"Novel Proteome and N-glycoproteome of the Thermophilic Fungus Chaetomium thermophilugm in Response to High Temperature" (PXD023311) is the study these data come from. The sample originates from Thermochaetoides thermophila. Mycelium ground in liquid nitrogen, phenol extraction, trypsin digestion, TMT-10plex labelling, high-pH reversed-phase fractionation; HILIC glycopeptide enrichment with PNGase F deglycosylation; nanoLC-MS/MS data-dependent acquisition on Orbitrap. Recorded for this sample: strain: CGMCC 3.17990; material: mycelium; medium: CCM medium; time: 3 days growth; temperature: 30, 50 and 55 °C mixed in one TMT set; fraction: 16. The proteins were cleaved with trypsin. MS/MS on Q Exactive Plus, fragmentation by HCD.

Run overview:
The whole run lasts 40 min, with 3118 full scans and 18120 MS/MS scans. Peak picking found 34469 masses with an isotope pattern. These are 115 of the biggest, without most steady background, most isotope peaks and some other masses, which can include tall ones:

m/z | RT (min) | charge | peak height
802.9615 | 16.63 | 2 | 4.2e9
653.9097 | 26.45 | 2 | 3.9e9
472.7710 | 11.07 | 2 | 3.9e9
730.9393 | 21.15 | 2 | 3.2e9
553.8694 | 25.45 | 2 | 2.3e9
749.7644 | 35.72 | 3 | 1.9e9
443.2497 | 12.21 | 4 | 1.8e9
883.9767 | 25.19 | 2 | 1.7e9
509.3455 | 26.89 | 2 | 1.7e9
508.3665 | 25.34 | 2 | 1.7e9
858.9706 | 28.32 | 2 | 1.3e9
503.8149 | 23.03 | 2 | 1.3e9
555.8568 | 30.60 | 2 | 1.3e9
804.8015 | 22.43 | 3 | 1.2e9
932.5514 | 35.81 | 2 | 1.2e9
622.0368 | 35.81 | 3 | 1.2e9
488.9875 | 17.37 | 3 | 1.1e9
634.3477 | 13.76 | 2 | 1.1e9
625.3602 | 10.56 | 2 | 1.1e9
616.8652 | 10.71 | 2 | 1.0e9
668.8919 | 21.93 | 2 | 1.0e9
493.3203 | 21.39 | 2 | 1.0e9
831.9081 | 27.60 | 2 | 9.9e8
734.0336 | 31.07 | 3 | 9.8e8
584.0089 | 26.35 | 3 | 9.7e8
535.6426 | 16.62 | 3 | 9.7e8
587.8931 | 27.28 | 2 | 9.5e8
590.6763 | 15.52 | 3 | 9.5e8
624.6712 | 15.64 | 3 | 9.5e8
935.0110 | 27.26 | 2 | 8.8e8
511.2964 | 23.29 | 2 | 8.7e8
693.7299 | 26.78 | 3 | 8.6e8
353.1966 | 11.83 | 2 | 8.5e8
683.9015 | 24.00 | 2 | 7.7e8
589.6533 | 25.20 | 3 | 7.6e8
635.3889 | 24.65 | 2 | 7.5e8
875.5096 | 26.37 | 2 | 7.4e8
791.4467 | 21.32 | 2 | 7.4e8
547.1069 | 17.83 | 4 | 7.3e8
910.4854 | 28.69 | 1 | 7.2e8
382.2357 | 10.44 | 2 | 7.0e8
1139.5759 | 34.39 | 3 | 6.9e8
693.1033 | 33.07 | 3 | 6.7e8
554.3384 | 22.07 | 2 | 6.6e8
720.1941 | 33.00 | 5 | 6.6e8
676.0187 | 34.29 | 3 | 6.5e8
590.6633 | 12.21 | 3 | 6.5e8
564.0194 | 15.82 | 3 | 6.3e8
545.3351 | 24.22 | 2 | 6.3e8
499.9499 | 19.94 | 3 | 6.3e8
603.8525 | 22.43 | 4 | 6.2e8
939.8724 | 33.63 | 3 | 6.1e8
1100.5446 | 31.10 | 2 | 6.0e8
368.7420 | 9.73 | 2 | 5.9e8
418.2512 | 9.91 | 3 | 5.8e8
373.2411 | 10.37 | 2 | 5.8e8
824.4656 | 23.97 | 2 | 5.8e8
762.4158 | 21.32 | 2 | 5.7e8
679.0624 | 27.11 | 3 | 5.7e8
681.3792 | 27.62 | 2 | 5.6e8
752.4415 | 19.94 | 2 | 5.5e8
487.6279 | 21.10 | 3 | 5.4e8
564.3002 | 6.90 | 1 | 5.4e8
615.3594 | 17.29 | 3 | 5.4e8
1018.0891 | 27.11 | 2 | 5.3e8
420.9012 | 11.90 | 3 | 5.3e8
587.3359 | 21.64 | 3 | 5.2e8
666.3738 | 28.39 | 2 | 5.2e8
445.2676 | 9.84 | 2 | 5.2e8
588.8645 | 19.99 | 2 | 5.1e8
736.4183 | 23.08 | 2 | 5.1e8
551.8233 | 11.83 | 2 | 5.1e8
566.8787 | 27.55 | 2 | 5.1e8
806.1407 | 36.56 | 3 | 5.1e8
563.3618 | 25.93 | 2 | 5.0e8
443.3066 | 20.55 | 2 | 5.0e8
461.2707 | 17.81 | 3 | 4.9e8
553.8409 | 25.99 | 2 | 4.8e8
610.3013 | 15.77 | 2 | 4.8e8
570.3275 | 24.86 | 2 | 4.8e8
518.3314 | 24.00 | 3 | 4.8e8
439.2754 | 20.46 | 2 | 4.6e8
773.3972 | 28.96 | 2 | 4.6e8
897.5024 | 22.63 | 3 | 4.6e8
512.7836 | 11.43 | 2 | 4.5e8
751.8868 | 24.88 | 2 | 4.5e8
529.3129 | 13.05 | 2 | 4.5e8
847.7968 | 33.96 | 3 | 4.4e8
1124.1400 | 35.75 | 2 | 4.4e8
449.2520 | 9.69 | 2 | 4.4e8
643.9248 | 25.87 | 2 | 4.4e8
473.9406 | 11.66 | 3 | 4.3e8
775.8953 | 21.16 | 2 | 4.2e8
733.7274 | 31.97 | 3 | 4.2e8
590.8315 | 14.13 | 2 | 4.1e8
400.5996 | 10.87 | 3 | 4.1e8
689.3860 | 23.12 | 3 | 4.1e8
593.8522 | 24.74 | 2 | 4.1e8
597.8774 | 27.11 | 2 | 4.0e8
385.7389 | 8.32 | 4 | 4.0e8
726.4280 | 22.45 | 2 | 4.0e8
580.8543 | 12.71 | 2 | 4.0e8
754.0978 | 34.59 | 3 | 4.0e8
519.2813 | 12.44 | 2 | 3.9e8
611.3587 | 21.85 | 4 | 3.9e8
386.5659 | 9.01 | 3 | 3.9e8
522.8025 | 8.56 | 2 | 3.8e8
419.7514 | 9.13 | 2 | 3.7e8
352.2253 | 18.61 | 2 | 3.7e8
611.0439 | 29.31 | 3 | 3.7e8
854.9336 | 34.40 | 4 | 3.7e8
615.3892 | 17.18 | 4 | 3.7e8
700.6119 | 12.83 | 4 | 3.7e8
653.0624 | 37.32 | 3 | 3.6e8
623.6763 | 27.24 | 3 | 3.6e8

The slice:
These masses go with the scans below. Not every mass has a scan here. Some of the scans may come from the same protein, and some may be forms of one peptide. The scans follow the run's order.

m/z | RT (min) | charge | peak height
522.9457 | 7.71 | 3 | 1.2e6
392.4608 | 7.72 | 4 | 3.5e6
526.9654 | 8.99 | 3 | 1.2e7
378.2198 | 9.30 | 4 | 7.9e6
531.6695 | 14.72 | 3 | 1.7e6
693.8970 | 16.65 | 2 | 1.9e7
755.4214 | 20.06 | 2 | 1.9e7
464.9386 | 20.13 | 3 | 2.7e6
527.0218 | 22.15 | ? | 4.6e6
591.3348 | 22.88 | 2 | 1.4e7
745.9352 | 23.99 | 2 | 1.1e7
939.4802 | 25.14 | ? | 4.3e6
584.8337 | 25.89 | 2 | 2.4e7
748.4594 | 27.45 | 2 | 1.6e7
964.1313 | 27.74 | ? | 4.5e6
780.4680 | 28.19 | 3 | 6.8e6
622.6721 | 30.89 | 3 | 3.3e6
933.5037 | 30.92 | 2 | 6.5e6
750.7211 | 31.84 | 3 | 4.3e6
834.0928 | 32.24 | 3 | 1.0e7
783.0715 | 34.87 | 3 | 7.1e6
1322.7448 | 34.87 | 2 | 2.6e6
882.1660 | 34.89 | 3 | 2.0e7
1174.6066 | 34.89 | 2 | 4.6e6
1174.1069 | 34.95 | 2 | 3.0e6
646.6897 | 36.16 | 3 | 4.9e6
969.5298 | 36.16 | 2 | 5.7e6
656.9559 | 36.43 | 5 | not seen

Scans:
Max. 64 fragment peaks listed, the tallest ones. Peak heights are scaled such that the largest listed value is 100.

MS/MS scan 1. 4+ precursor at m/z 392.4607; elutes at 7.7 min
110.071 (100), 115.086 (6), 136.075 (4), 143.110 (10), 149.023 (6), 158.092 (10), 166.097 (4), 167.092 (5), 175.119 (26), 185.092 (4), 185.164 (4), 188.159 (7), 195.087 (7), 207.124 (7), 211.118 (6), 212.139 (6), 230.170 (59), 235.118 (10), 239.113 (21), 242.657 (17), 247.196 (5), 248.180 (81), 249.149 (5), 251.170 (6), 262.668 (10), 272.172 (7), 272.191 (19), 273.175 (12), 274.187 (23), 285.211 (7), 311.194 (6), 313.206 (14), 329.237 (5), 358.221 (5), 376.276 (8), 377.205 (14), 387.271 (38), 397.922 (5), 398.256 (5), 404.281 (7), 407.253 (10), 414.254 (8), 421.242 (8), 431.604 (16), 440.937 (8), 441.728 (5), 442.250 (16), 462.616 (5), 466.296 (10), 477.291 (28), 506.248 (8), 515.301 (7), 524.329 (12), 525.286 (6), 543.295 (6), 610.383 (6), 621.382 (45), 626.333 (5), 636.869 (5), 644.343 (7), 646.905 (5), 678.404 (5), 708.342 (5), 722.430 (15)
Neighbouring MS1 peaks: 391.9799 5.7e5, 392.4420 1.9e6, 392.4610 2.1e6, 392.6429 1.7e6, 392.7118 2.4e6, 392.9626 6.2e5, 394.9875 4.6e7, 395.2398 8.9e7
Fragment assignments:
mz,ion
110.071,H immonium
158.092,y1-NH3
175.119,y1
230.170,whole tag
262.668,y4 2+
274.187,y2
311.194,y5 2+
377.205,b1
387.271,y3
421.242,y7-H2O 2+
442.250,b2-CH4SO
506.248,b2
524.329,y4
543.295,b3-CH4SO
621.382,y5
644.343,b4-CH4SO
708.342,b4
722.430,y6
Leading candidate: (tmt)-M(ox)ETTHTPHLVR, 0.99

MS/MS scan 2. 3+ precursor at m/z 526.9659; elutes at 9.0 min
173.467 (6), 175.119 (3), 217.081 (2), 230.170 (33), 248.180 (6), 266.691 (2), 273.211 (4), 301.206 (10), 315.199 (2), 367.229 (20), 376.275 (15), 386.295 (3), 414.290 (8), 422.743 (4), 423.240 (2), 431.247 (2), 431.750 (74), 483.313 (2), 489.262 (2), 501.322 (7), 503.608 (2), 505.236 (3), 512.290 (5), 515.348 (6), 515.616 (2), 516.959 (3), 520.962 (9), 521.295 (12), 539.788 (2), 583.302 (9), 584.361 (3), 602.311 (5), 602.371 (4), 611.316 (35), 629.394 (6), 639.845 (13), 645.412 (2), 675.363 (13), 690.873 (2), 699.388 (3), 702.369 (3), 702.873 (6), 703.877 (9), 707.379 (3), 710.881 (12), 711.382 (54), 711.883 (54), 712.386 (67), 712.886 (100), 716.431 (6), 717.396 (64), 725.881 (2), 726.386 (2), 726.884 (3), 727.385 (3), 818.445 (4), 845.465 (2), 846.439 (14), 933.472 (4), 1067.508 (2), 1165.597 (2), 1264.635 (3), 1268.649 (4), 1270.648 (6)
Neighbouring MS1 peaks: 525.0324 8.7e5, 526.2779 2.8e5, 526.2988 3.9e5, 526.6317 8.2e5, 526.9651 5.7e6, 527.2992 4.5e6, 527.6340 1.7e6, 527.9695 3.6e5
Fragment assignments:
mz,ion
217.081,int(TD)
230.170,whole tag
266.691,y2 2+
273.211,a1
301.206,b1
315.199,y3-NH3 2+
367.229,y4 2+
376.275,y1
386.295,a2
414.290,b2
422.743,y5-H2O 2+
423.240,y5-NH3 2+
431.750,y5 2+
483.313,b3-H2O
489.262,y6 2+
501.322,b3
515.348,y2-NH3
520.962,precursor-H2O 3+
521.295,precursor-NH3 3+
539.788,y7 2+
583.302,y8 2+
584.361,b4-H2O
602.311,b9 2+
602.371,b4
629.394,y3-NH3
639.845,y9 2+
699.388,b5-H2O
717.396,b5
818.445,a6
845.465,y5-NH3
846.439,b6
933.472,b7
1165.597,y8
Leading candidate: (tmt)-AISTDESNRK(tmt), 0.99

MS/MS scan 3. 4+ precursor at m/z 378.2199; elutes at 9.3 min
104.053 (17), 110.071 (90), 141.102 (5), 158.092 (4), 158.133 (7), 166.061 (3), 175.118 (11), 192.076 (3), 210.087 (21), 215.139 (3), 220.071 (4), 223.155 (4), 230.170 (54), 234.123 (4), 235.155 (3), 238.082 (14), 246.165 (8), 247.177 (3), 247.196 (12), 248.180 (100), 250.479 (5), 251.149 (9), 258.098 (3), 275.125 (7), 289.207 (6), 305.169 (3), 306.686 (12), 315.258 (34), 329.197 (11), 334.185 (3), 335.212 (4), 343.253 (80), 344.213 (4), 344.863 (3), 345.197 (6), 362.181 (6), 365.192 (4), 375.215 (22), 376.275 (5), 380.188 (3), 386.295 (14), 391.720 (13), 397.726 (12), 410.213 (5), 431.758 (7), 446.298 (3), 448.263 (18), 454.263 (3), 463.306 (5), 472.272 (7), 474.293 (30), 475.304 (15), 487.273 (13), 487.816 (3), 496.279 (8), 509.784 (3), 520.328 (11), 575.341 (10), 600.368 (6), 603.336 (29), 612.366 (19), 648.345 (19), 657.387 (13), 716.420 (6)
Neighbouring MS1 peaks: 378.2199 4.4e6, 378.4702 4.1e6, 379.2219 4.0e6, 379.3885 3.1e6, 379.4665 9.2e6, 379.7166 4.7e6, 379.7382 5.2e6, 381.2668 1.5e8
Fragment assignments:
mz,ion
104.053,M immonium
110.071,H immonium
223.155,y2-H2O 2+
230.170,whole tag
251.149,int(LH)
315.258,a1
329.197,y3 2+
343.253,b1
376.275,y1
397.726,y4 2+
446.298,a2
454.263,y5 2+
463.306,y2
474.293,b2
509.784,y6-H2O 2+
575.341,a3
603.336,b3
657.387,y3
716.420,b4
Leading candidate: (tmt)-IMELHH(cam)SK(tmt), 0.70

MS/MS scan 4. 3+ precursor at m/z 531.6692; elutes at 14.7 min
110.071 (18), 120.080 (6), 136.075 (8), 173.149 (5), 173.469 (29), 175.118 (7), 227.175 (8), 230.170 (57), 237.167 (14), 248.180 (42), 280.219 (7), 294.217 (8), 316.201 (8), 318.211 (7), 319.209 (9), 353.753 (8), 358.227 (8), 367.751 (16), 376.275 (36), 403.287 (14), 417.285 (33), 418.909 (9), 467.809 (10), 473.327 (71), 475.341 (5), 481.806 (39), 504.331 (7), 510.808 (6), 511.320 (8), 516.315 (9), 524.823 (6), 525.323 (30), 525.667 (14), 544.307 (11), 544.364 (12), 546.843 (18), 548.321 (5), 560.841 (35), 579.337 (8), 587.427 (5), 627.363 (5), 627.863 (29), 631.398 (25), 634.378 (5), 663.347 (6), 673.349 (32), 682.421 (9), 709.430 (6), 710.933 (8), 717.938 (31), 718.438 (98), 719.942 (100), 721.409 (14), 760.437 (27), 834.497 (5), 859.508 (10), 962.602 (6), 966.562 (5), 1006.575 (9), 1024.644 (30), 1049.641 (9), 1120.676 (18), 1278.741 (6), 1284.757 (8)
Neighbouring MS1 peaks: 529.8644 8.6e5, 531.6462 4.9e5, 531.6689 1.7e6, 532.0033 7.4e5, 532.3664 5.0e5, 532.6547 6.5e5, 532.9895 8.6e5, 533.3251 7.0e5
Fragment assignments:
mz,ion
120.080,F immonium
230.170,whole tag
237.167,y2 2+
294.217,b1 2+
316.201,y4 2+
367.751,b2 2+
376.275,y1
417.285,b3 2+
473.327,y2
481.806,b4 2+
516.315,b5-H2O 2+
525.323,b5 2+
525.667,precursor-H2O 3+
544.364,y3
560.841,b6 2+
587.427,b1
631.398,y4
760.437,y5
859.508,y6
962.602,b4
1006.575,y7
1049.641,b5
1120.676,b6
Leading candidate: (tmt)-K(tmt)FVESAPK(tmt), 0.99

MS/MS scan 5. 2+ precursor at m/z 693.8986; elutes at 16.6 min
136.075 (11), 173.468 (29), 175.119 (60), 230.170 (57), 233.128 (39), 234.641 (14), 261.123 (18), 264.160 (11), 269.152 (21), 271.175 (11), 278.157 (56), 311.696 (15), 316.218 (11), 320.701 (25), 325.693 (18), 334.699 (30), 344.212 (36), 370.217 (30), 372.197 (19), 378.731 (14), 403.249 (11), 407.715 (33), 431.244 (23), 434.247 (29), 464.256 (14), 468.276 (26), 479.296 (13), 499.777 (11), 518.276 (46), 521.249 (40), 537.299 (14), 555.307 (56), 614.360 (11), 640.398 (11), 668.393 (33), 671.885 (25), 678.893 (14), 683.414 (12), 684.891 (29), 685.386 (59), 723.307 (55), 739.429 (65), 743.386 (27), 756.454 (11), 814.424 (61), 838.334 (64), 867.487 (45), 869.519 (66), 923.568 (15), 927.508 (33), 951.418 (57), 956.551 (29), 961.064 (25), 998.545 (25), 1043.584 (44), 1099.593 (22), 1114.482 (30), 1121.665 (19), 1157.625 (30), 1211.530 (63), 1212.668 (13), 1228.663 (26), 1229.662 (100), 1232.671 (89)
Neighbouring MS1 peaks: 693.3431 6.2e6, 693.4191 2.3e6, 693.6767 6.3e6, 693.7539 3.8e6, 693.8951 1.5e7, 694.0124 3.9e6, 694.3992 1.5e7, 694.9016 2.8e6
Fragment assignments:
mz,ion
175.119,y1
230.170,whole tag
271.175,y2-NH3
316.218,a1
344.212,b1
403.249,a2
431.244,b2
518.276,b3
684.891,precursor-H2O 2+
685.386,precursor-NH3 2+
743.386,b5
814.424,b6
869.519,y8
927.508,b7
956.551,y9
998.545,b8
1043.584,y10
1099.593,b9
1212.668,b10
Leading candidate: (tmt)-NSSPQALATLR, 0.99
Probable second peptide in the scan: (tmt)-THSLAQPYLDSDMQSR, charge 3, m/z 693.34; its peaks: b2 468.276, y4 521.249, b3 555.307, b4 668.393, y6 723.307, b5 739.429, y7 838.334, b6 867.487, y8 951.418, y9 1114.482, y10 1211.530

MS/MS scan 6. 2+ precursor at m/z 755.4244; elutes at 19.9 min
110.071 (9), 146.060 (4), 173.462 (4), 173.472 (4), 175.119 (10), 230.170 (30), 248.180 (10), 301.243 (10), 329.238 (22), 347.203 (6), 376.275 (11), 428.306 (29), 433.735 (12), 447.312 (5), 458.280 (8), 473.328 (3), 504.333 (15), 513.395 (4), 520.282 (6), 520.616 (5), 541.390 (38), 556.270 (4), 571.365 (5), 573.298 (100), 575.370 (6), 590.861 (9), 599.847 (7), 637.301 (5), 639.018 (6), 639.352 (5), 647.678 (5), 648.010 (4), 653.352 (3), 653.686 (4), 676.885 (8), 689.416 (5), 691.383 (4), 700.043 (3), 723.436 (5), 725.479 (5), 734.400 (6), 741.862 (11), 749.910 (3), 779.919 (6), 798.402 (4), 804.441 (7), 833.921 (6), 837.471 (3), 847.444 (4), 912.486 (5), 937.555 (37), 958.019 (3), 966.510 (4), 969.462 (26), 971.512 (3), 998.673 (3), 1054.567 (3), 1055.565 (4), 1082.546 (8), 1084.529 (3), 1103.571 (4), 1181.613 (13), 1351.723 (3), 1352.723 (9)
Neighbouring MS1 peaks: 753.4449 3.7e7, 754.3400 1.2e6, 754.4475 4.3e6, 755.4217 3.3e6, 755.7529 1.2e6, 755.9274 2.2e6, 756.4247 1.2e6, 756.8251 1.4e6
Fragment assignments:
mz,ion
175.119,y1
230.170,whole tag
301.243,a1
329.238,b1
347.203,y3
428.306,b2
513.395,a3
541.390,b3
556.270,y5-NH3
573.298,y5
725.479,b5
937.555,b7
969.462,y9
1082.546,y10
1181.613,y11
Leading candidate: (tmt)-VVLPSPDPETAR, 0.99

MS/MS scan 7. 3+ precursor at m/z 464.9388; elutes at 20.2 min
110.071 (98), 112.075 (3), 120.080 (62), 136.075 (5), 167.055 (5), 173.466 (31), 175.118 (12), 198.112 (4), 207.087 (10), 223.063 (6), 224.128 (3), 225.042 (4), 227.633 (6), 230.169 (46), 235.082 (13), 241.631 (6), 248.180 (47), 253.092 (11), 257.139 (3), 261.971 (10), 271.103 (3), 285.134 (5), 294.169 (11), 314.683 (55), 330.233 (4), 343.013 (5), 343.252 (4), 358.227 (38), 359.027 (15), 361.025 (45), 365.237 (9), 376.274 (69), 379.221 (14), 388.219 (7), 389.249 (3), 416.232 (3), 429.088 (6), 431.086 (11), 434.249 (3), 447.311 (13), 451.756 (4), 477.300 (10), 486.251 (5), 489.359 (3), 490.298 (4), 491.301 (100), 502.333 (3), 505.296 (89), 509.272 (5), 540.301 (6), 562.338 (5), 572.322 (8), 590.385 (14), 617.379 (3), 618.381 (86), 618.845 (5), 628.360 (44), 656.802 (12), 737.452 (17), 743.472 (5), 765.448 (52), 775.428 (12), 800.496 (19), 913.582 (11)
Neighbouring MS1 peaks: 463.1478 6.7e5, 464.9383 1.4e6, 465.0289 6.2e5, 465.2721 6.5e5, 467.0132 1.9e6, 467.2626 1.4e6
Fragment assignments:
mz,ion
110.071,H immonium
120.080,F immonium
230.169,whole tag
253.092,int(HD)
257.139,int(FH-CO)
285.134,int(FH)
314.683,y3 2+
330.233,a1
358.227,b1
376.274,y1
388.219,y4 2+
451.756,b5 2+
477.300,a2
491.301,y2
505.296,b2
509.272,b6 2+
590.385,a3
618.381,b3
628.360,y3
737.452,a4
765.448,b4
775.428,y4
Leading candidate: (tmt)-QFLFHDK(tmt), 0.99

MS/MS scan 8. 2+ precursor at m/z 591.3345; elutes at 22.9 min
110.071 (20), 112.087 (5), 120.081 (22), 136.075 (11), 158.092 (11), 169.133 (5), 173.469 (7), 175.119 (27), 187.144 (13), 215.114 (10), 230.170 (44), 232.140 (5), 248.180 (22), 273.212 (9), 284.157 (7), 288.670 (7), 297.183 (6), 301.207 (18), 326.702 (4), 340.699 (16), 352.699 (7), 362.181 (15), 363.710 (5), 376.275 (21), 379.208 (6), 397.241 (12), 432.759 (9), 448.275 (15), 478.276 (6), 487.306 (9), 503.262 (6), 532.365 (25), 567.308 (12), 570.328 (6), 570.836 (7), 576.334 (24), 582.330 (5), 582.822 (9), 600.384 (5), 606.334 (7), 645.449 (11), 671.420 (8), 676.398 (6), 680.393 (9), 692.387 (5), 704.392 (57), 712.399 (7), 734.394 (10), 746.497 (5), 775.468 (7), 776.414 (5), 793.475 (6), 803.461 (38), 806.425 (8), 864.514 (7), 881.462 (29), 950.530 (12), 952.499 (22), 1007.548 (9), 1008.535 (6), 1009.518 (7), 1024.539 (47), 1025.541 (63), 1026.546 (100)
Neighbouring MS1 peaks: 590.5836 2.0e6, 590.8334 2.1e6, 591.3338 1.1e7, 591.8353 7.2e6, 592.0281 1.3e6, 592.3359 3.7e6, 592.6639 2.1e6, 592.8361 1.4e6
Fragment assignments:
mz,ion
112.087,R-NH3 immonium
120.081,F immonium
158.092,y1-NH3
175.119,y1
215.114,y2-NH3
230.170,whole tag
232.140,y2
273.212,a1
301.207,b1
362.181,y3-NH3
379.208,y3
448.275,b2
478.276,y4
503.262,int(FQQV)
576.334,b3
582.330,precursor-H2O 2+
582.822,precursor-NH3 2+
606.334,y5
676.398,a4
704.392,b4
734.394,y6
775.468,a5
803.461,b5
881.462,y7
950.530,b6
1007.548,b7
Leading candidate: (tmt)-AFQQVFGR, 0.99

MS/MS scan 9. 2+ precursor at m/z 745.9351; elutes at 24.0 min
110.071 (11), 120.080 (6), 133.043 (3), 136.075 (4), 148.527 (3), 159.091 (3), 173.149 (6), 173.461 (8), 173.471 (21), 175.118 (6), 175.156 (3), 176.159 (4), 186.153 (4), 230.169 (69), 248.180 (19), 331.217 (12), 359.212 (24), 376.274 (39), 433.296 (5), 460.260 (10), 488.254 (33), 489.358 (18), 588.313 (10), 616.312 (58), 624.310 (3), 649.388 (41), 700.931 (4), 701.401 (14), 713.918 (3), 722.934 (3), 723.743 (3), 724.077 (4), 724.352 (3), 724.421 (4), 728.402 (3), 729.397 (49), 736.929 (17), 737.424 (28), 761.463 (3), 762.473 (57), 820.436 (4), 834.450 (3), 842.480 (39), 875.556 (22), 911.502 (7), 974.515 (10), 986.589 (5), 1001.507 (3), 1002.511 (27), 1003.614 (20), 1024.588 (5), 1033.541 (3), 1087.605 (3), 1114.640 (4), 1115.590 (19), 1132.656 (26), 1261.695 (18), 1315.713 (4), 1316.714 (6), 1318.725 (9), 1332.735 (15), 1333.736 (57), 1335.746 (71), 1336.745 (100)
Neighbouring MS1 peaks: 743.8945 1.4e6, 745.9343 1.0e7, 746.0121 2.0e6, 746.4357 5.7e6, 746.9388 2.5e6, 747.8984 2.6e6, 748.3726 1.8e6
Fragment assignments:
mz,ion
133.043,C(cam) immonium
230.169,whole tag
331.217,a1
359.212,b1
376.274,y1
460.260,a2
488.254,b2
489.358,y2
588.313,a3
616.312,b3
649.388,y3
701.401,a4
729.397,b4
736.929,precursor-H2O 2+
737.424,precursor-NH3 2+
762.473,y4
842.480,b5
875.556,y5
974.515,a6
986.589,y6-NH3
1002.511,b6
1003.614,y6
1087.605,a7
1114.640,y7-H2O
1115.590,b7
1132.656,y7
Leading candidate: (tmt)-EEQILC(cam)LK(tmt), 0.99

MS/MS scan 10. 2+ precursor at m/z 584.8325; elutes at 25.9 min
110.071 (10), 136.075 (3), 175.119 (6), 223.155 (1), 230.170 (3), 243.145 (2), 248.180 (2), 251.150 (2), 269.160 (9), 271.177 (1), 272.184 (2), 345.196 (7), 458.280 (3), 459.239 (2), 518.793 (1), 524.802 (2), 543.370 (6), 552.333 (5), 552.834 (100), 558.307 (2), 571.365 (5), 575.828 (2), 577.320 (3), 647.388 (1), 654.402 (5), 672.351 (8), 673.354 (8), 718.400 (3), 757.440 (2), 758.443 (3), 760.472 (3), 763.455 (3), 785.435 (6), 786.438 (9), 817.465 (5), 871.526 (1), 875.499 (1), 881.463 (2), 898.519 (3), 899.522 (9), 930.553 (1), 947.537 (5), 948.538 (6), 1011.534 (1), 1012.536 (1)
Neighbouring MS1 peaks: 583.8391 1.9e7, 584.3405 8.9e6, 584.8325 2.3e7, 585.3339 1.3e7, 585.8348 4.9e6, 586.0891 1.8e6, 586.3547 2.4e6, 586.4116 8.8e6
Fragment assignments:
mz,ion
136.075,Y immonium
175.119,y1
230.170,whole tag
271.177,y2-NH3
345.196,b1
458.280,b2
543.370,a3
552.834,precursor-CH4SO 2+
571.365,b3
575.828,precursor-H2O 2+
647.388,y5-CH4SO
654.402,b4-CH4SO
718.400,b4
760.472,y6-CH4SO
817.465,b5-CH4SO
881.463,b5
930.553,b6-CH4SO
Leading candidate: (tmt)-DLIM(ox)YIR, 0.90

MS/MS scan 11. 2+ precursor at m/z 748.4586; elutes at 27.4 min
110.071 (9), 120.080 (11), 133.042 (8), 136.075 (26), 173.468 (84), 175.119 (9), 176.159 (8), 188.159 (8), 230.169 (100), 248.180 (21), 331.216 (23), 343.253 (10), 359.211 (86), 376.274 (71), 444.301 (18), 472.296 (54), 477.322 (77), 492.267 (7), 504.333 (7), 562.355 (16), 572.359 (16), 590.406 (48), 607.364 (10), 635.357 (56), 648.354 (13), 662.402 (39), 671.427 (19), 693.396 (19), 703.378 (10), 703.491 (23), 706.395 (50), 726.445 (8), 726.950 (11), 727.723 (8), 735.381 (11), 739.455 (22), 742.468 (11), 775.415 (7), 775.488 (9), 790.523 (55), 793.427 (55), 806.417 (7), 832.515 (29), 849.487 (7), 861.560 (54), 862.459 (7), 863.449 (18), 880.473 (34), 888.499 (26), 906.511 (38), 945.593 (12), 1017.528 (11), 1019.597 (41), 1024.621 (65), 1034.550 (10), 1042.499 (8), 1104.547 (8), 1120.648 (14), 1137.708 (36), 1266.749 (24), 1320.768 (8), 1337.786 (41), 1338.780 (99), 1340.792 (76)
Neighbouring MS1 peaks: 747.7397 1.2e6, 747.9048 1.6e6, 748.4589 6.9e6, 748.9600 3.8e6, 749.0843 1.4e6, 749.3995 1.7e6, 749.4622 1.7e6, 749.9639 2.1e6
Fragment assignments:
mz,ion
136.075,Y immonium
230.169,whole tag
331.216,a1
359.211,b1
376.274,y1
444.301,a2
472.296,b2
477.322,y2
590.406,y3
607.364,a3
635.357,b3
703.491,y4
706.395,b4
739.455,precursor-H2O 2+
775.415,b5-H2O
790.523,y5
793.427,b5
861.560,y6
888.499,b6-H2O
906.511,b6
1019.597,b7
1024.621,y7
1120.648,b8
1137.708,y8
Leading candidate: (tmt)-EIYASILTK(tmt), 0.99

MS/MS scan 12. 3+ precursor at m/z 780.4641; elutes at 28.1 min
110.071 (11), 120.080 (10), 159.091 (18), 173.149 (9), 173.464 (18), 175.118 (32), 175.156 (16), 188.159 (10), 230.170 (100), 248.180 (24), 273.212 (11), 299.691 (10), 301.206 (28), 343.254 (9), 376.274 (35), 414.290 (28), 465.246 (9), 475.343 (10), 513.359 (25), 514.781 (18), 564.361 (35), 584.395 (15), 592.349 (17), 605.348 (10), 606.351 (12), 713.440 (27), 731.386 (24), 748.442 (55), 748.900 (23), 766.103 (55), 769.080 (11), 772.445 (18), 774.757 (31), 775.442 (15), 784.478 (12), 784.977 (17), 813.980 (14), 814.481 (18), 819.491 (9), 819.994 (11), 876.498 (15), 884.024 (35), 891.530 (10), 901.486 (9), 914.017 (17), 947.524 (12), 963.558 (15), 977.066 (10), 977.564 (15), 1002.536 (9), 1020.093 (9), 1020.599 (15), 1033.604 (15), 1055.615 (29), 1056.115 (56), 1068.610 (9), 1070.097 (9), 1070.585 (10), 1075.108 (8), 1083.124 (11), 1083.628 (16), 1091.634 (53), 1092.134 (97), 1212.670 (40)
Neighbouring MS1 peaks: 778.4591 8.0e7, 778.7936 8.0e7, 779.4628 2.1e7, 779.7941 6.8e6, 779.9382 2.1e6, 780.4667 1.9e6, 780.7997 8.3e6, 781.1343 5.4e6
Fragment assignments:
mz,ion
159.091,W immonium
175.118,y1
230.170,whole tag
273.212,a1
301.206,b1
414.290,b2
513.359,b3
564.361,b6 2+
584.395,b4
772.445,y6
784.478,b10 2+
784.977,b10 2+ iso1
819.994,b11 2+
884.024,b12 2+
901.486,y7
914.017,y13 2+
963.558,y14 2+
977.066,b13 2+
977.564,b13 2+ iso1
1002.536,y8
1020.093,y15 2+
1020.599,y15 2+ iso1
1033.604,b14 2+
1212.670,y10
Leading candidate: (tmt)-ALVAE(cam)K(tmt)PLTEAQWLVR, 0.75

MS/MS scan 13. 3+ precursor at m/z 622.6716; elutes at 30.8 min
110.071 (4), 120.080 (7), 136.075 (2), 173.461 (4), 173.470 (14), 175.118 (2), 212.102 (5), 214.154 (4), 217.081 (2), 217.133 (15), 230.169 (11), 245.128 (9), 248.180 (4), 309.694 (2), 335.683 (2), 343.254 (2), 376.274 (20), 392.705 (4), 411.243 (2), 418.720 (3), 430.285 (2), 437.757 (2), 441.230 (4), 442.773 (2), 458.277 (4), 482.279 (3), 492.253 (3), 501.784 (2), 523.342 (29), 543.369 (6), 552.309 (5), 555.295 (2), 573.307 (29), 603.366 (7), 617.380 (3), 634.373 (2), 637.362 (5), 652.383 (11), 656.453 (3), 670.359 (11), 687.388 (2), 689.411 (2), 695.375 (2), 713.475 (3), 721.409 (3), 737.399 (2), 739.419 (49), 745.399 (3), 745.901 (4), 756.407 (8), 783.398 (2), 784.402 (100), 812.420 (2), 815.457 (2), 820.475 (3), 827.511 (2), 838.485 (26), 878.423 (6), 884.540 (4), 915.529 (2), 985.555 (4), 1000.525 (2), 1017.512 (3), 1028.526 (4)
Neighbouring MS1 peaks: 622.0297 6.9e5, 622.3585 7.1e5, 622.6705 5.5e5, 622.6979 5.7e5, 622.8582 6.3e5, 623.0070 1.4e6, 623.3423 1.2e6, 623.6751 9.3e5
Fragment assignments:
mz,ion
120.080,F immonium
212.102,int(PN)
217.081,int(SE)
217.133,int(PF-CO)
230.169,whole tag
245.128,int(PF)
343.254,b1
376.274,y1
430.285,a2
458.277,b2
523.342,y2
555.295,b3-H2O
573.307,b3
634.373,y3-H2O
652.383,y3
670.359,b4
721.409,y4-H2O
739.419,y4
756.407,a5
784.402,b5
820.475,y5-H2O
838.485,y5
985.555,y6
1000.525,a7
1028.526,b7
Leading candidate: (tmt)-LDDPNPFVSEFK(tmt), 0.99

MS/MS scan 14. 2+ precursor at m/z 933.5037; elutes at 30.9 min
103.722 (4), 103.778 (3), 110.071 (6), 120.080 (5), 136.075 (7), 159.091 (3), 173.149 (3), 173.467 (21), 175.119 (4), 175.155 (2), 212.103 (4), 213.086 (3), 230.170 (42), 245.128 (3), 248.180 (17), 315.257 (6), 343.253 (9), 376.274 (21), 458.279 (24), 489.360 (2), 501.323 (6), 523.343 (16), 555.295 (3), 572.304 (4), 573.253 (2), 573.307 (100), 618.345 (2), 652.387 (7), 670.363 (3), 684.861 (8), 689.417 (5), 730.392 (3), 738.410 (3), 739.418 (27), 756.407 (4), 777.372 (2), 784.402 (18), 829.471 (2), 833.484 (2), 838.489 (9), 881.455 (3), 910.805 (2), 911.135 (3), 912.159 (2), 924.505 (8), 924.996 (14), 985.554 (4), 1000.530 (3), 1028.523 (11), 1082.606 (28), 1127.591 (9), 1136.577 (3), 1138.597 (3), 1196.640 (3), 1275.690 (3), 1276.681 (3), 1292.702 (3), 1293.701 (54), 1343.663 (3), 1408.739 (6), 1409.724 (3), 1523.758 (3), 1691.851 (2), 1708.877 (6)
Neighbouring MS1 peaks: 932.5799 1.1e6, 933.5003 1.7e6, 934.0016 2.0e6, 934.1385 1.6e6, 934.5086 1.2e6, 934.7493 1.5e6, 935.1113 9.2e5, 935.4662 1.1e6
The same neutral mass as scan 13, at another charge and at about the same time. Shared peaks include that scan's b5, b7, y1, y2, y3, y4, y5 and y6.
Fragment assignments:
mz,ion
120.080,F immonium
212.103,int(PN)
213.086,int(DP)
230.170,whole tag
245.128,int(PF)
315.257,a1
343.253,b1
376.274,y1
458.279,b2
523.343,y2
555.295,b3-H2O
573.307,b3
652.387,y3
670.363,b4
739.418,y4
756.407,a5
784.402,b5
838.489,y5
881.455,b6
924.505,precursor-H2O 2+
924.996,precursor-NH3 2+
985.554,y6
1000.530,a7
1028.523,b7
1082.606,y7
1127.591,b8
1196.640,y8
1275.690,y9-H2O
1276.681,y9-NH3
1293.701,y9
1343.663,b10
1408.739,y10
1523.758,y11
Leading candidate: (tmt)-LDDPNPFVSEFK(tmt), 0.99

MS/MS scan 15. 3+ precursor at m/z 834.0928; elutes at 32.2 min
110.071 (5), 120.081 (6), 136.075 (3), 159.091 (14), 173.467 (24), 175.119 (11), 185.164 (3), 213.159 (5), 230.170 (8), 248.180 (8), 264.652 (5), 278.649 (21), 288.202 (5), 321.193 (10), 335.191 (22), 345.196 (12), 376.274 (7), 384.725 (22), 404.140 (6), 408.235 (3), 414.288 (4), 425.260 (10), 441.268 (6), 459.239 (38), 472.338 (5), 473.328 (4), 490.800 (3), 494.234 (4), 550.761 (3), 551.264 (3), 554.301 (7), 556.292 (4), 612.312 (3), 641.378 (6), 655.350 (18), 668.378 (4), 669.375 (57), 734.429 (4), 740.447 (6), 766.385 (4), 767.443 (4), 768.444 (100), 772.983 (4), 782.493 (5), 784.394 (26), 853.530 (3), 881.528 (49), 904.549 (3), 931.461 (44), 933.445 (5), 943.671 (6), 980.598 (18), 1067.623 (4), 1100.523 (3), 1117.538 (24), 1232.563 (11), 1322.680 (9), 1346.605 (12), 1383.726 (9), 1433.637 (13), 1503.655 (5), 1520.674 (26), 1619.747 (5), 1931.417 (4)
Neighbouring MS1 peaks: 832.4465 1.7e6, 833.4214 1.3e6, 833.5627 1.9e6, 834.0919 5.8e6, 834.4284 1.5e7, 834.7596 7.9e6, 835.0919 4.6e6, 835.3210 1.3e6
Fragment assignments:
mz,ion
110.071,H immonium
120.081,F immonium
159.091,W immonium
175.119,y1
185.164,int(LV-CO)
213.159,int(LV)
230.170,whole tag
288.202,y2
345.196,b1
404.140,int(SSND)
408.235,y3-NH3
425.260,y3
459.239,b2
550.761,y8-NH3 2+
551.264,y8-NH3 2+ iso1
554.301,y4
556.292,b3
641.378,a4
655.350,y5
669.375,b4
740.447,a5
766.385,y6-H2O
768.444,b5
784.394,y6
853.530,a6
881.528,b6
931.461,y7
980.598,b7
1067.623,b8
1100.523,y8-NH3
1117.538,y8
1232.563,y9
1346.605,y10
1383.726,b11
1433.637,y11
1503.655,y12-NH3
1520.674,y12
1619.747,y13
Leading candidate: (tmt)-DNPLVLVSSNDWFETEHIR, 0.99

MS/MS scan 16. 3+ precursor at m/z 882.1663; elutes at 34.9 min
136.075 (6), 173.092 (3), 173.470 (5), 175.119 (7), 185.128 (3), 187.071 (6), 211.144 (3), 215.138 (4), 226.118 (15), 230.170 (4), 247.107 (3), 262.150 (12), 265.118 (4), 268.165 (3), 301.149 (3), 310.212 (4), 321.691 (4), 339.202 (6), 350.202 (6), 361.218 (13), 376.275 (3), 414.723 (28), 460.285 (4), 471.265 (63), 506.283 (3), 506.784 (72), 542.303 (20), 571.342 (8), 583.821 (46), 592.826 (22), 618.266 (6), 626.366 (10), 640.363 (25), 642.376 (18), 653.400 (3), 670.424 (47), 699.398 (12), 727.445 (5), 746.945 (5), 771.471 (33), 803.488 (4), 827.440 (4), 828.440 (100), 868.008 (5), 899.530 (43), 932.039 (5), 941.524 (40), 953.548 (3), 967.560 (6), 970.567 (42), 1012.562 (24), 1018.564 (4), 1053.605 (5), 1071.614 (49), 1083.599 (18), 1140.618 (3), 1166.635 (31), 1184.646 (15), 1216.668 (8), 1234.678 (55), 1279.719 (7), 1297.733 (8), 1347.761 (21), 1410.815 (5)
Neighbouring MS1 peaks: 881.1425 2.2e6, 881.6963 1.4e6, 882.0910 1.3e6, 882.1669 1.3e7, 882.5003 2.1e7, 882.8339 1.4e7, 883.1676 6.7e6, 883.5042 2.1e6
Fragment assignments:
mz,ion
136.075,Y immonium
173.092,int(AT)
175.119,y1
185.128,int(LA)
187.071,int(GE)
211.144,int(PL)
215.138,int(TL)
230.170,whole tag
247.107,int(YT-H2O)
262.150,y2
265.118,int(YT)
301.149,int(TAQ)
310.212,int(PLV)
361.218,y3
460.285,y4
571.342,b3
642.376,b4
653.400,y6-NH3
670.424,y6
699.398,b5
771.471,y7
828.440,b6
899.530,y8
941.524,b7
953.548,y9-NH3
970.567,y9
1012.562,b8
1053.605,y10-H2O
1071.614,y10
1083.599,b9
1166.635,b10-H2O
1184.646,b10
1216.668,y11-H2O
1234.678,y11
1279.719,b11-H2O
1297.733,b11
1347.761,y12
1410.815,b12
Leading candidate: (tmt)-VNQAGELAATLIYTAQTPLVVSR, 0.99

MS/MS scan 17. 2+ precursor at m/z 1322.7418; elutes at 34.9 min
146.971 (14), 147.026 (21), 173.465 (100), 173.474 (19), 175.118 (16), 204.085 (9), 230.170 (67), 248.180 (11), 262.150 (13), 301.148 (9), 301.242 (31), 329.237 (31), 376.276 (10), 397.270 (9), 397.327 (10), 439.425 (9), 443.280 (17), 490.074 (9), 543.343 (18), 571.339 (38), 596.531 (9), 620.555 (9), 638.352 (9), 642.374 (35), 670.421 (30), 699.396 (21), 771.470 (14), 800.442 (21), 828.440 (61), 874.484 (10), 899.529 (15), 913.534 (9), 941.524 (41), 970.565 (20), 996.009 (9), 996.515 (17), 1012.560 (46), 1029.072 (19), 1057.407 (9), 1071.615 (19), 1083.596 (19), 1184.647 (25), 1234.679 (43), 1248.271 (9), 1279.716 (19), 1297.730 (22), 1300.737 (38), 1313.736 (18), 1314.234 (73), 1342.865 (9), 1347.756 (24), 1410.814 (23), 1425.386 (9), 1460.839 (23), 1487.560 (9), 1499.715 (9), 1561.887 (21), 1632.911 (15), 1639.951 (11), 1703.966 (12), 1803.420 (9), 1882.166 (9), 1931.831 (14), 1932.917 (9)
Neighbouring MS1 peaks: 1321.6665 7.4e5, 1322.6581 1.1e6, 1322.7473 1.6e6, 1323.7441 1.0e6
Same neutral mass as scan 16, at another charge and at about the same time. Shared peaks include that scan's y2, y6, y7, y8, y9, y10, y11 and y12.
Fragment assignments:
mz,ion
175.118,y1
230.170,whole tag
262.150,y2
301.148,int(TAQ)
301.242,a1
329.237,b1
443.280,b2
543.343,a3
571.339,b3
642.374,b4
670.421,y6
699.396,b5
771.470,y7
800.442,a6
828.440,b6
899.529,y8
913.534,a7
941.524,b7
970.565,y9
1012.560,b8
1029.072,y20-NH3 2+
1071.615,y10
1083.596,b9
1184.647,b10
1234.679,y11
1279.716,b11-H2O
1297.730,b11
1313.736,precursor-H2O 2+
1314.234,precursor-NH3 2+
1347.756,y12
1410.814,b12
1460.839,y13
1561.887,y14
1632.911,y15
1703.966,y16
Leading candidate: (tmt)-VNQAGELAATLIYTAQTPLVVSR, 0.99

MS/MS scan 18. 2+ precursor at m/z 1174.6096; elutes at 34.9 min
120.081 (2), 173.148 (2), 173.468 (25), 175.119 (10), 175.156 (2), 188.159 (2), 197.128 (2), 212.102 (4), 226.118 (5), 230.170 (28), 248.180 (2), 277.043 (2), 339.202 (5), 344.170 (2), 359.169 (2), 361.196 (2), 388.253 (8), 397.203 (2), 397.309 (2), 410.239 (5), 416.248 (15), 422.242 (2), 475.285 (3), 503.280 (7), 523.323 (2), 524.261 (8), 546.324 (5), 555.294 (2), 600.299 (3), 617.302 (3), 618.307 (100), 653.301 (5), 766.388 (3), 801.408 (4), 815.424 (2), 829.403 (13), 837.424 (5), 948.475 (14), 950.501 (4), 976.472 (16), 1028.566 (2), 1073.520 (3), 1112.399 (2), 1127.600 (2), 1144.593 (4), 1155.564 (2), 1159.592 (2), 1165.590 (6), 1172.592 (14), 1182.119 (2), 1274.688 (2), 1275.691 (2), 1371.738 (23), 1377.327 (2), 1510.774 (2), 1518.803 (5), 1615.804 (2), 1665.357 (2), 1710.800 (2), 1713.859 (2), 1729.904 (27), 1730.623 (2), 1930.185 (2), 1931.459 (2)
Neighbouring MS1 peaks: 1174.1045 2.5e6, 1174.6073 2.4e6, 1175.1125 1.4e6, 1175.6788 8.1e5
Fragment assignments:
mz,ion
120.081,F immonium
175.119,y1
197.128,int(PV)
212.102,int(PN)
226.118,int(PQ)
230.170,whole tag
339.202,int(PQI)
344.170,y2-NH3
359.169,int(PNF)
361.196,y2
388.253,a1
410.239,int(PQIA)
416.248,b1
422.242,int(PVPQ)
475.285,a2
503.280,b2
523.323,int(PQIAI)
524.261,y3
555.294,int(PNFPV)
600.299,b3-H2O
618.307,b3
653.301,y4
766.388,y5
801.408,a5
829.403,b5
837.424,y6
948.475,a6
950.501,y7
976.472,b6
1073.520,b7
1144.593,a8
1155.564,b8-NH3
1165.590,precursor-NH3 2+
1172.592,b8
1274.688,y10
1275.691,y10 iso1
1371.738,y11
1510.774,b11
1518.803,y12
1729.904,y14
Leading candidate: (tmt)-WSDPNFPVPQIAIEYWR at M+1, 0.99

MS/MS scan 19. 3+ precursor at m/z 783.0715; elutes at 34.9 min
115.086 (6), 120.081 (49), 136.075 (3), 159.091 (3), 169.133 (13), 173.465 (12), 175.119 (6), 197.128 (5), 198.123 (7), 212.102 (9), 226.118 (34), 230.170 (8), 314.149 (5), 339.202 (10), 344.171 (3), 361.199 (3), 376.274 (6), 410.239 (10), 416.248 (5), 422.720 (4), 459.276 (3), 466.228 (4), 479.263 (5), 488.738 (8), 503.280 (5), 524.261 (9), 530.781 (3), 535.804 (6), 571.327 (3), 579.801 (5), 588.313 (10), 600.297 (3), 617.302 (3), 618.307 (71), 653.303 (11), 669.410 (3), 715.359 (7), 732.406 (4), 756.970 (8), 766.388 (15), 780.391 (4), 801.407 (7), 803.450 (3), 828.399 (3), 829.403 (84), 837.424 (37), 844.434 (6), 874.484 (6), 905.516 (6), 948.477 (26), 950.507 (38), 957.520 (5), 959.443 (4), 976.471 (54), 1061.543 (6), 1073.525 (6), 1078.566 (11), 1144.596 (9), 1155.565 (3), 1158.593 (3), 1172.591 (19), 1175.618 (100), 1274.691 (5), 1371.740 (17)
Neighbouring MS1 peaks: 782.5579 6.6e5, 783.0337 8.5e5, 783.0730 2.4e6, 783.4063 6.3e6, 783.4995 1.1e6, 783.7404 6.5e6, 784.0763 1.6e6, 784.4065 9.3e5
Fragment assignments:
mz,ion
120.081,F immonium
136.075,Y immonium
159.091,W immonium
169.133,int(PV-CO)
175.119,y1
197.128,int(PV)
198.123,int(PQ-CO)
212.102,int(PN)
226.118,int(PQ)
230.170,whole tag
339.202,int(PQI)
344.171,y2-NH3
361.199,y2
410.239,int(PQIA)
416.248,b1
503.280,b2
524.261,y3
530.781,y8-H2O 2+
579.801,y9-NH3 2+
588.313,y9 2+
600.297,b3-H2O
618.307,b3
653.303,y4
715.359,b4
766.388,y5
801.407,a5
829.403,b5
837.424,y6
948.477,a6
950.507,y7
959.443,b6-NH3
976.471,b6
1061.543,y8-NH3
1073.525,b7
1078.566,y8
1144.596,a8
1155.565,b8-NH3
1158.593,y9-NH3
1172.591,b8
1175.618,y9
1274.691,y10
1371.740,y11
Leading candidate: (tmt)-WSDPNFPVPQIAIEYWR, 0.99

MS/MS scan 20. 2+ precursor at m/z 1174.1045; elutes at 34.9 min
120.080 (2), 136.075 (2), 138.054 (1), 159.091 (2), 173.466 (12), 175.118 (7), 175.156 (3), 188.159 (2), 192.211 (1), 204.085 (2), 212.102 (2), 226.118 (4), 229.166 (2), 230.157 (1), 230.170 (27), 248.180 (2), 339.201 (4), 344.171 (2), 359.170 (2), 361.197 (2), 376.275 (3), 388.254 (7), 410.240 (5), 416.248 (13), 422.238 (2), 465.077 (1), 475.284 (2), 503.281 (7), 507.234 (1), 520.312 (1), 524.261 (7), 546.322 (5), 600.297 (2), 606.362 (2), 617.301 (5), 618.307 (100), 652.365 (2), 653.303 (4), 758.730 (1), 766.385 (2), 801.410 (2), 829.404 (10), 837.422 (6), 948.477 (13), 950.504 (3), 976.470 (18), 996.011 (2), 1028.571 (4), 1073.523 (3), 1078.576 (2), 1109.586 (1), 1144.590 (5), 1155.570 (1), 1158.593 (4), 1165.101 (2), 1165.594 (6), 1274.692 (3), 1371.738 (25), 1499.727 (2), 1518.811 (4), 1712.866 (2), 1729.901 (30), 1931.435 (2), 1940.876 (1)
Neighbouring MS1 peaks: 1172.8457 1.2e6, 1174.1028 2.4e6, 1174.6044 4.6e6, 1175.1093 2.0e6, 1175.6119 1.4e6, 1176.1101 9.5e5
The same neutral mass as scan 19, in a different charge state and at about the same time. Recurring here: scan 19's y2, y3, y4, y5, y6, y7, y10 and y11.
Fragment assignments:
mz,ion
120.080,F immonium
136.075,Y immonium
159.091,W immonium
175.118,y1
212.102,int(PN)
226.118,int(PQ)
230.170,whole tag
339.201,int(PQI)
344.171,y2-NH3
359.170,int(PNF)
361.197,y2
388.254,a1
410.240,int(PQIA)
416.248,b1
422.238,int(PVPQ)
475.284,a2
503.281,b2
507.234,y3-NH3
524.261,y3
600.297,b3-H2O
606.362,int(PVPQIA)
618.307,b3
652.365,int(PQIAIE)
653.303,y4
766.385,y5
801.410,a5
829.404,b5
837.422,y6
948.477,a6
950.504,y7
976.470,b6
1073.523,b7
1155.570,b8-NH3
1158.593,y9-NH3
1165.101,precursor-H2O 2+
1165.594,precursor-NH3 2+
1274.692,y10
1371.738,y11
1518.811,y12
1712.866,y14-NH3
1729.901,y14
Leading candidate: (tmt)-WSDPNFPVPQIAIEYWR, 0.99

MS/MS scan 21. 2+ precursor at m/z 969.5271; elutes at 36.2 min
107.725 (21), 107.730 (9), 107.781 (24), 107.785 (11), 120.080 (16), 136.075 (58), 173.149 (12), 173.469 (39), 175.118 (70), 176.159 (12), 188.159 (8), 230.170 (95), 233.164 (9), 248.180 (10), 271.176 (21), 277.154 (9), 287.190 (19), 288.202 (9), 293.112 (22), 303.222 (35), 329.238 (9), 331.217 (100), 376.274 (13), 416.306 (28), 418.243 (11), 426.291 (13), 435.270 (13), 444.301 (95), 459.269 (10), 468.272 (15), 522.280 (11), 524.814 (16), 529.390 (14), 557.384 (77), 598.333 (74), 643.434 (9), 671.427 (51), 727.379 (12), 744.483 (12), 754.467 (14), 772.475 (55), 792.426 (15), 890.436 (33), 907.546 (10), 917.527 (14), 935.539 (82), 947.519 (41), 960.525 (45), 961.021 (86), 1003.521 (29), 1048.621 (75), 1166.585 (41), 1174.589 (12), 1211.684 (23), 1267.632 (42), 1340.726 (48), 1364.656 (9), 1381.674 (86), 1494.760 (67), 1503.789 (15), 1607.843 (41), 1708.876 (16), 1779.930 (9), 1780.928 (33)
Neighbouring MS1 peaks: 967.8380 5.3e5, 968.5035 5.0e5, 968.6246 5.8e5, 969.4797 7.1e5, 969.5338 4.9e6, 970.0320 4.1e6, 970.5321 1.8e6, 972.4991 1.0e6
Fragment assignments:
mz,ion
120.080,F immonium
136.075,Y immonium
175.118,y1
230.170,whole tag
271.176,y2-NH3
277.154,int(YI)
288.202,y2
293.112,int(YE)
303.222,a1
331.217,b1
416.306,a2
418.243,y3-NH3
426.291,b2-H2O
435.270,y3
444.301,b2
529.390,a3
557.384,b3
598.333,y4
643.434,a4
671.427,b4
727.379,y5
744.483,a5
754.467,b5-H2O
772.475,b5
890.436,y6
907.546,a6
917.527,b6-H2O
935.539,b6
960.525,precursor-H2O 2+
961.021,precursor-NH3 2+
1003.521,y7
1048.621,b7
1166.585,y8
1211.684,b8
1267.632,y9
1340.726,b9
1364.656,y10-NH3
1381.674,y10
1494.760,y11
1503.789,b10
1607.843,y12
Leading candidate: (tmt)-TLLNTYIYEYFIR, 0.99

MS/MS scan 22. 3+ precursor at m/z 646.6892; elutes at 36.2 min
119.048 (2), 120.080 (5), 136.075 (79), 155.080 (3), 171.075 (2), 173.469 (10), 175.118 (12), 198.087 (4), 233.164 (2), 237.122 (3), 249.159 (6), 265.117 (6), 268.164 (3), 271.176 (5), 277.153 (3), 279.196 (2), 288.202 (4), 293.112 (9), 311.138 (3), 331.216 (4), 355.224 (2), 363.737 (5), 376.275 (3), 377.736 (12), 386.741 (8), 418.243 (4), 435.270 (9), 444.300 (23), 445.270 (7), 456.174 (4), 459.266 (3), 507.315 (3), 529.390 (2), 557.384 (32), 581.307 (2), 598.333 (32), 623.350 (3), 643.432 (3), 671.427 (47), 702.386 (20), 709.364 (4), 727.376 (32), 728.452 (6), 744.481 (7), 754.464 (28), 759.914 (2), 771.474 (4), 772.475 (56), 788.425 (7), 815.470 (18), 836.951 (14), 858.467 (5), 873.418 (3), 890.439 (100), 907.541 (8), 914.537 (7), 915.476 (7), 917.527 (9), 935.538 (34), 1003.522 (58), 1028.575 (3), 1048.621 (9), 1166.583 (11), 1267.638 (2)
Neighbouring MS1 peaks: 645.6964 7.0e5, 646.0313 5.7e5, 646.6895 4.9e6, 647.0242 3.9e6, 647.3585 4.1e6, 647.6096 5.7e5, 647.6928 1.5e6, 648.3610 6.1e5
Same neutral mass as scan 21, at another charge and at about the same time. Shared peaks include scan 21's y2, y3, y4, y5, y6, y7, y8 and y9.
Fragment assignments:
mz,ion
120.080,F immonium
136.075,Y immonium
175.118,y1
237.122,int(TY-CO)
249.159,int(YI-CO)
265.117,int(TY)
271.176,y2-NH3
277.153,int(YI)
288.202,y2
293.112,int(YE)
311.138,int(YF)
331.216,b1
418.243,y3-NH3
435.270,y3
444.300,b2
456.174,int(YEY)
529.390,a3
557.384,b3
581.307,y4-NH3
598.333,y4
643.432,a4
671.427,b4
709.364,y5-H2O
727.376,y5
744.481,a5
754.464,b5-H2O
772.475,b5
873.418,y6-NH3
890.439,y6
907.541,a6
917.527,b6-H2O
935.538,b6
1003.522,y7
1048.621,b7
1166.583,y8
1267.638,y9
Leading candidate: (tmt)-TLLNTYIYEYFIR, 0.99

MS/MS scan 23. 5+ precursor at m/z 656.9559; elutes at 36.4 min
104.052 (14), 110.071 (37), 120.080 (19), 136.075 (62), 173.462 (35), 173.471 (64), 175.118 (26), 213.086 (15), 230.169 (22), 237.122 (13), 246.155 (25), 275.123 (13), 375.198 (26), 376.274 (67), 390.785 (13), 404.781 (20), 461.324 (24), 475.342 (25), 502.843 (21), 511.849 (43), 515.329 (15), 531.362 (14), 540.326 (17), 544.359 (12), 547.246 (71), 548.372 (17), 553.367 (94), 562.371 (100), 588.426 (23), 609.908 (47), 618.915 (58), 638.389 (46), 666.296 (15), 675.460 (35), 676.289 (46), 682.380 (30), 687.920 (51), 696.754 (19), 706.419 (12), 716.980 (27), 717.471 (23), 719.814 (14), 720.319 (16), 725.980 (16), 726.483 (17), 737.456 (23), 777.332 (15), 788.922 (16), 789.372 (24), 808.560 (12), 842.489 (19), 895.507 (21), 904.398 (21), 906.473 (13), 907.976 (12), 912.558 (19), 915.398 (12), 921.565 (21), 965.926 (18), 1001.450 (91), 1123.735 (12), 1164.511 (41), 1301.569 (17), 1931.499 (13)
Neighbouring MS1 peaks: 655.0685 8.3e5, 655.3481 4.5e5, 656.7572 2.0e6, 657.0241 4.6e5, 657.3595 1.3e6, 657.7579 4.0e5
Fragment assignments:
mz,ion
110.071,H immonium
136.075,Y immonium
175.118,y1
213.086,int(PD)
230.169,whole tag
246.155,y2
275.123,int(HH)
375.198,y3
404.781,b5 2+
461.324,b6 2+
502.843,b7-H2O 2+
511.849,b7 2+
547.246,y5
553.367,b8-H2O 2+
562.371,b8 2+
609.908,b9-H2O 2+
618.915,b9 2+
675.460,b10 2+
676.289,y6
716.980,b11-H2O 2+
717.471,b11-NH3 2+
719.814,y12 2+
720.319,y12 2+ iso1
725.980,b11 2+
726.483,b11 2+ iso1
777.332,y13 2+
789.372,y7
808.560,b5
904.398,y8
912.558,b14-H2O 2+
915.398,y15 2+
921.565,b14 2+
965.926,y16 2+
1001.450,y9
1123.735,b8
1164.511,y10
1301.569,y11
Leading candidate: (tmt)-RVPIIITTILTYLDHHYPDLEGDEAR at M+1, 0.99

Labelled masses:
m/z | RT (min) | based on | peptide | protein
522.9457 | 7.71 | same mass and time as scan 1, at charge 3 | (tmt)-M(ox)ETTHTPHLVR | Pre-mRNA-processing factor 39 (G0SBM8)
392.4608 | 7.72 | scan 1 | (tmt)-M(ox)ETTHTPHLVR | Pre-mRNA-processing factor 39 (G0SBM8)
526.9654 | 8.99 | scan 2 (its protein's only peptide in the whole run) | (tmt)-AISTDESNRK(tmt) | Putative rho-GTPase-activating protein (G0S834) (rests on one peptide)
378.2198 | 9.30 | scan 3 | (tmt)-IMELHH(cam)SK(tmt) (uncertain) | Superoxide dismutase (G0S339), if the peptide is right
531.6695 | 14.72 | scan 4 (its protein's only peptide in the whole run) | (tmt)-K(tmt)FVESAPK(tmt) | Uncharacterized protein (G0SHE7) (rests on one peptide)
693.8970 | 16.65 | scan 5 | (tmt)-NSSPQALATLR | Pre-mRNA-processing factor 39 (G0SBM8)
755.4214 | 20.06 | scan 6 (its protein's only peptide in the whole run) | (tmt)-VVLPSPDPETAR | Uncharacterized protein (G0S6V0) (rests on one peptide)
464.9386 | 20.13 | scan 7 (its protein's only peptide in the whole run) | (tmt)-QFLFHDK(tmt) | PAN2 (rests on one peptide)
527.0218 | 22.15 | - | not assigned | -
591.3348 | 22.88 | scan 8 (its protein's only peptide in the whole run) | (tmt)-AFQQVFGR | Structural maintenance of chromosomes protein (G0S6B9) (rests on one peptide)
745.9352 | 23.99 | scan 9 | (tmt)-EEQILC(cam)LK(tmt) | Vacuolar protein sorting/targeting protein 10 (G0S0A2)
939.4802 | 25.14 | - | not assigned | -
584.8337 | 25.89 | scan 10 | (tmt)-DLIM(ox)YIR | Alternative oxidase (G0S4L5)
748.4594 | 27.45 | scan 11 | (tmt)-EIYASILTK(tmt) | Pre-mRNA-processing factor 39 (G0SBM8)
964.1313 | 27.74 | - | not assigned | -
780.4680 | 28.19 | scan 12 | (tmt)-ALVAE(cam)K(tmt)PLTEAQWLVR (uncertain) | Alternative oxidase (G0S4L5), if the peptide is right
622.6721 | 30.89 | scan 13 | (tmt)-LDDPNPFVSEFK(tmt) | Alternative oxidase (G0S4L5)
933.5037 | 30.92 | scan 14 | (tmt)-LDDPNPFVSEFK(tmt) | Alternative oxidase (G0S4L5)
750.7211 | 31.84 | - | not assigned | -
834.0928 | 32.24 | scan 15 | (tmt)-DNPLVLVSSNDWFETEHIR | Vacuolar protein sorting/targeting protein 10 (G0S0A2)
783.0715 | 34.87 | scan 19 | (tmt)-WSDPNFPVPQIAIEYWR | Alternative oxidase (G0S4L5)
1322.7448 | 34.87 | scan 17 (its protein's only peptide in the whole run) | (tmt)-VNQAGELAATLIYTAQTPLVVSR | COQ7 (rests on one peptide)
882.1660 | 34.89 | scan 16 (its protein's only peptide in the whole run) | (tmt)-VNQAGELAATLIYTAQTPLVVSR | COQ7 (rests on one peptide)
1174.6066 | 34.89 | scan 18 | (tmt)-WSDPNFPVPQIAIEYWR at M+1 | Alternative oxidase (G0S4L5)
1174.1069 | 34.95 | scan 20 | (tmt)-WSDPNFPVPQIAIEYWR | Alternative oxidase (G0S4L5)
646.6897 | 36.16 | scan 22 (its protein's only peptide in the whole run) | (tmt)-TLLNTYIYEYFIR | LisH domain-containing protein (G0S9V0) (rests on one peptide)
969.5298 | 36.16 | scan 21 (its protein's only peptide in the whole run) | (tmt)-TLLNTYIYEYFIR | LisH domain-containing protein (G0S9V0) (rests on one peptide)
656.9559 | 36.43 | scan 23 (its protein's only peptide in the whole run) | (tmt)-RVPIIITTILTYLDHHYPDLEGDEAR at M+1 | Putative rho-GTPase-activating protein (G0S834) (rests on one peptide)

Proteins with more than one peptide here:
- Scans 1, 5 and 11: 3 peptides of Pre-mRNA-processing factor 39 (CTHT_0054140, G0SBM8, Chaetomium thermophilum). These scans cover residues 50-60, 119-129 and 368-376 of its 586 residues.
- Scans 2 and 23: 2 peptides of Putative rho-GTPase-activating protein (CTHT_0029220, G0S834, Chaetomium thermophilum). These scans cover residues 477-502 and 681-690 of its 899 residues.
- Scans 9 and 15: 2 peptides of Vacuolar protein sorting/targeting protein 10 (CTHT_0009300, G0S0A2, Chaetomium thermophilum). These scans cover residues 880-887 and 896-914 of its 1528 residues.
- Scans 10, 13, 14, 18, 19 and 20: 3 peptides of Alternative oxidase (CTHT_0031430, G0S4L5, Chaetomium thermophilum). These scans cover residues 138-154, 164-170 and 188-199 of its 221 residues. Scan 12 may belong here too.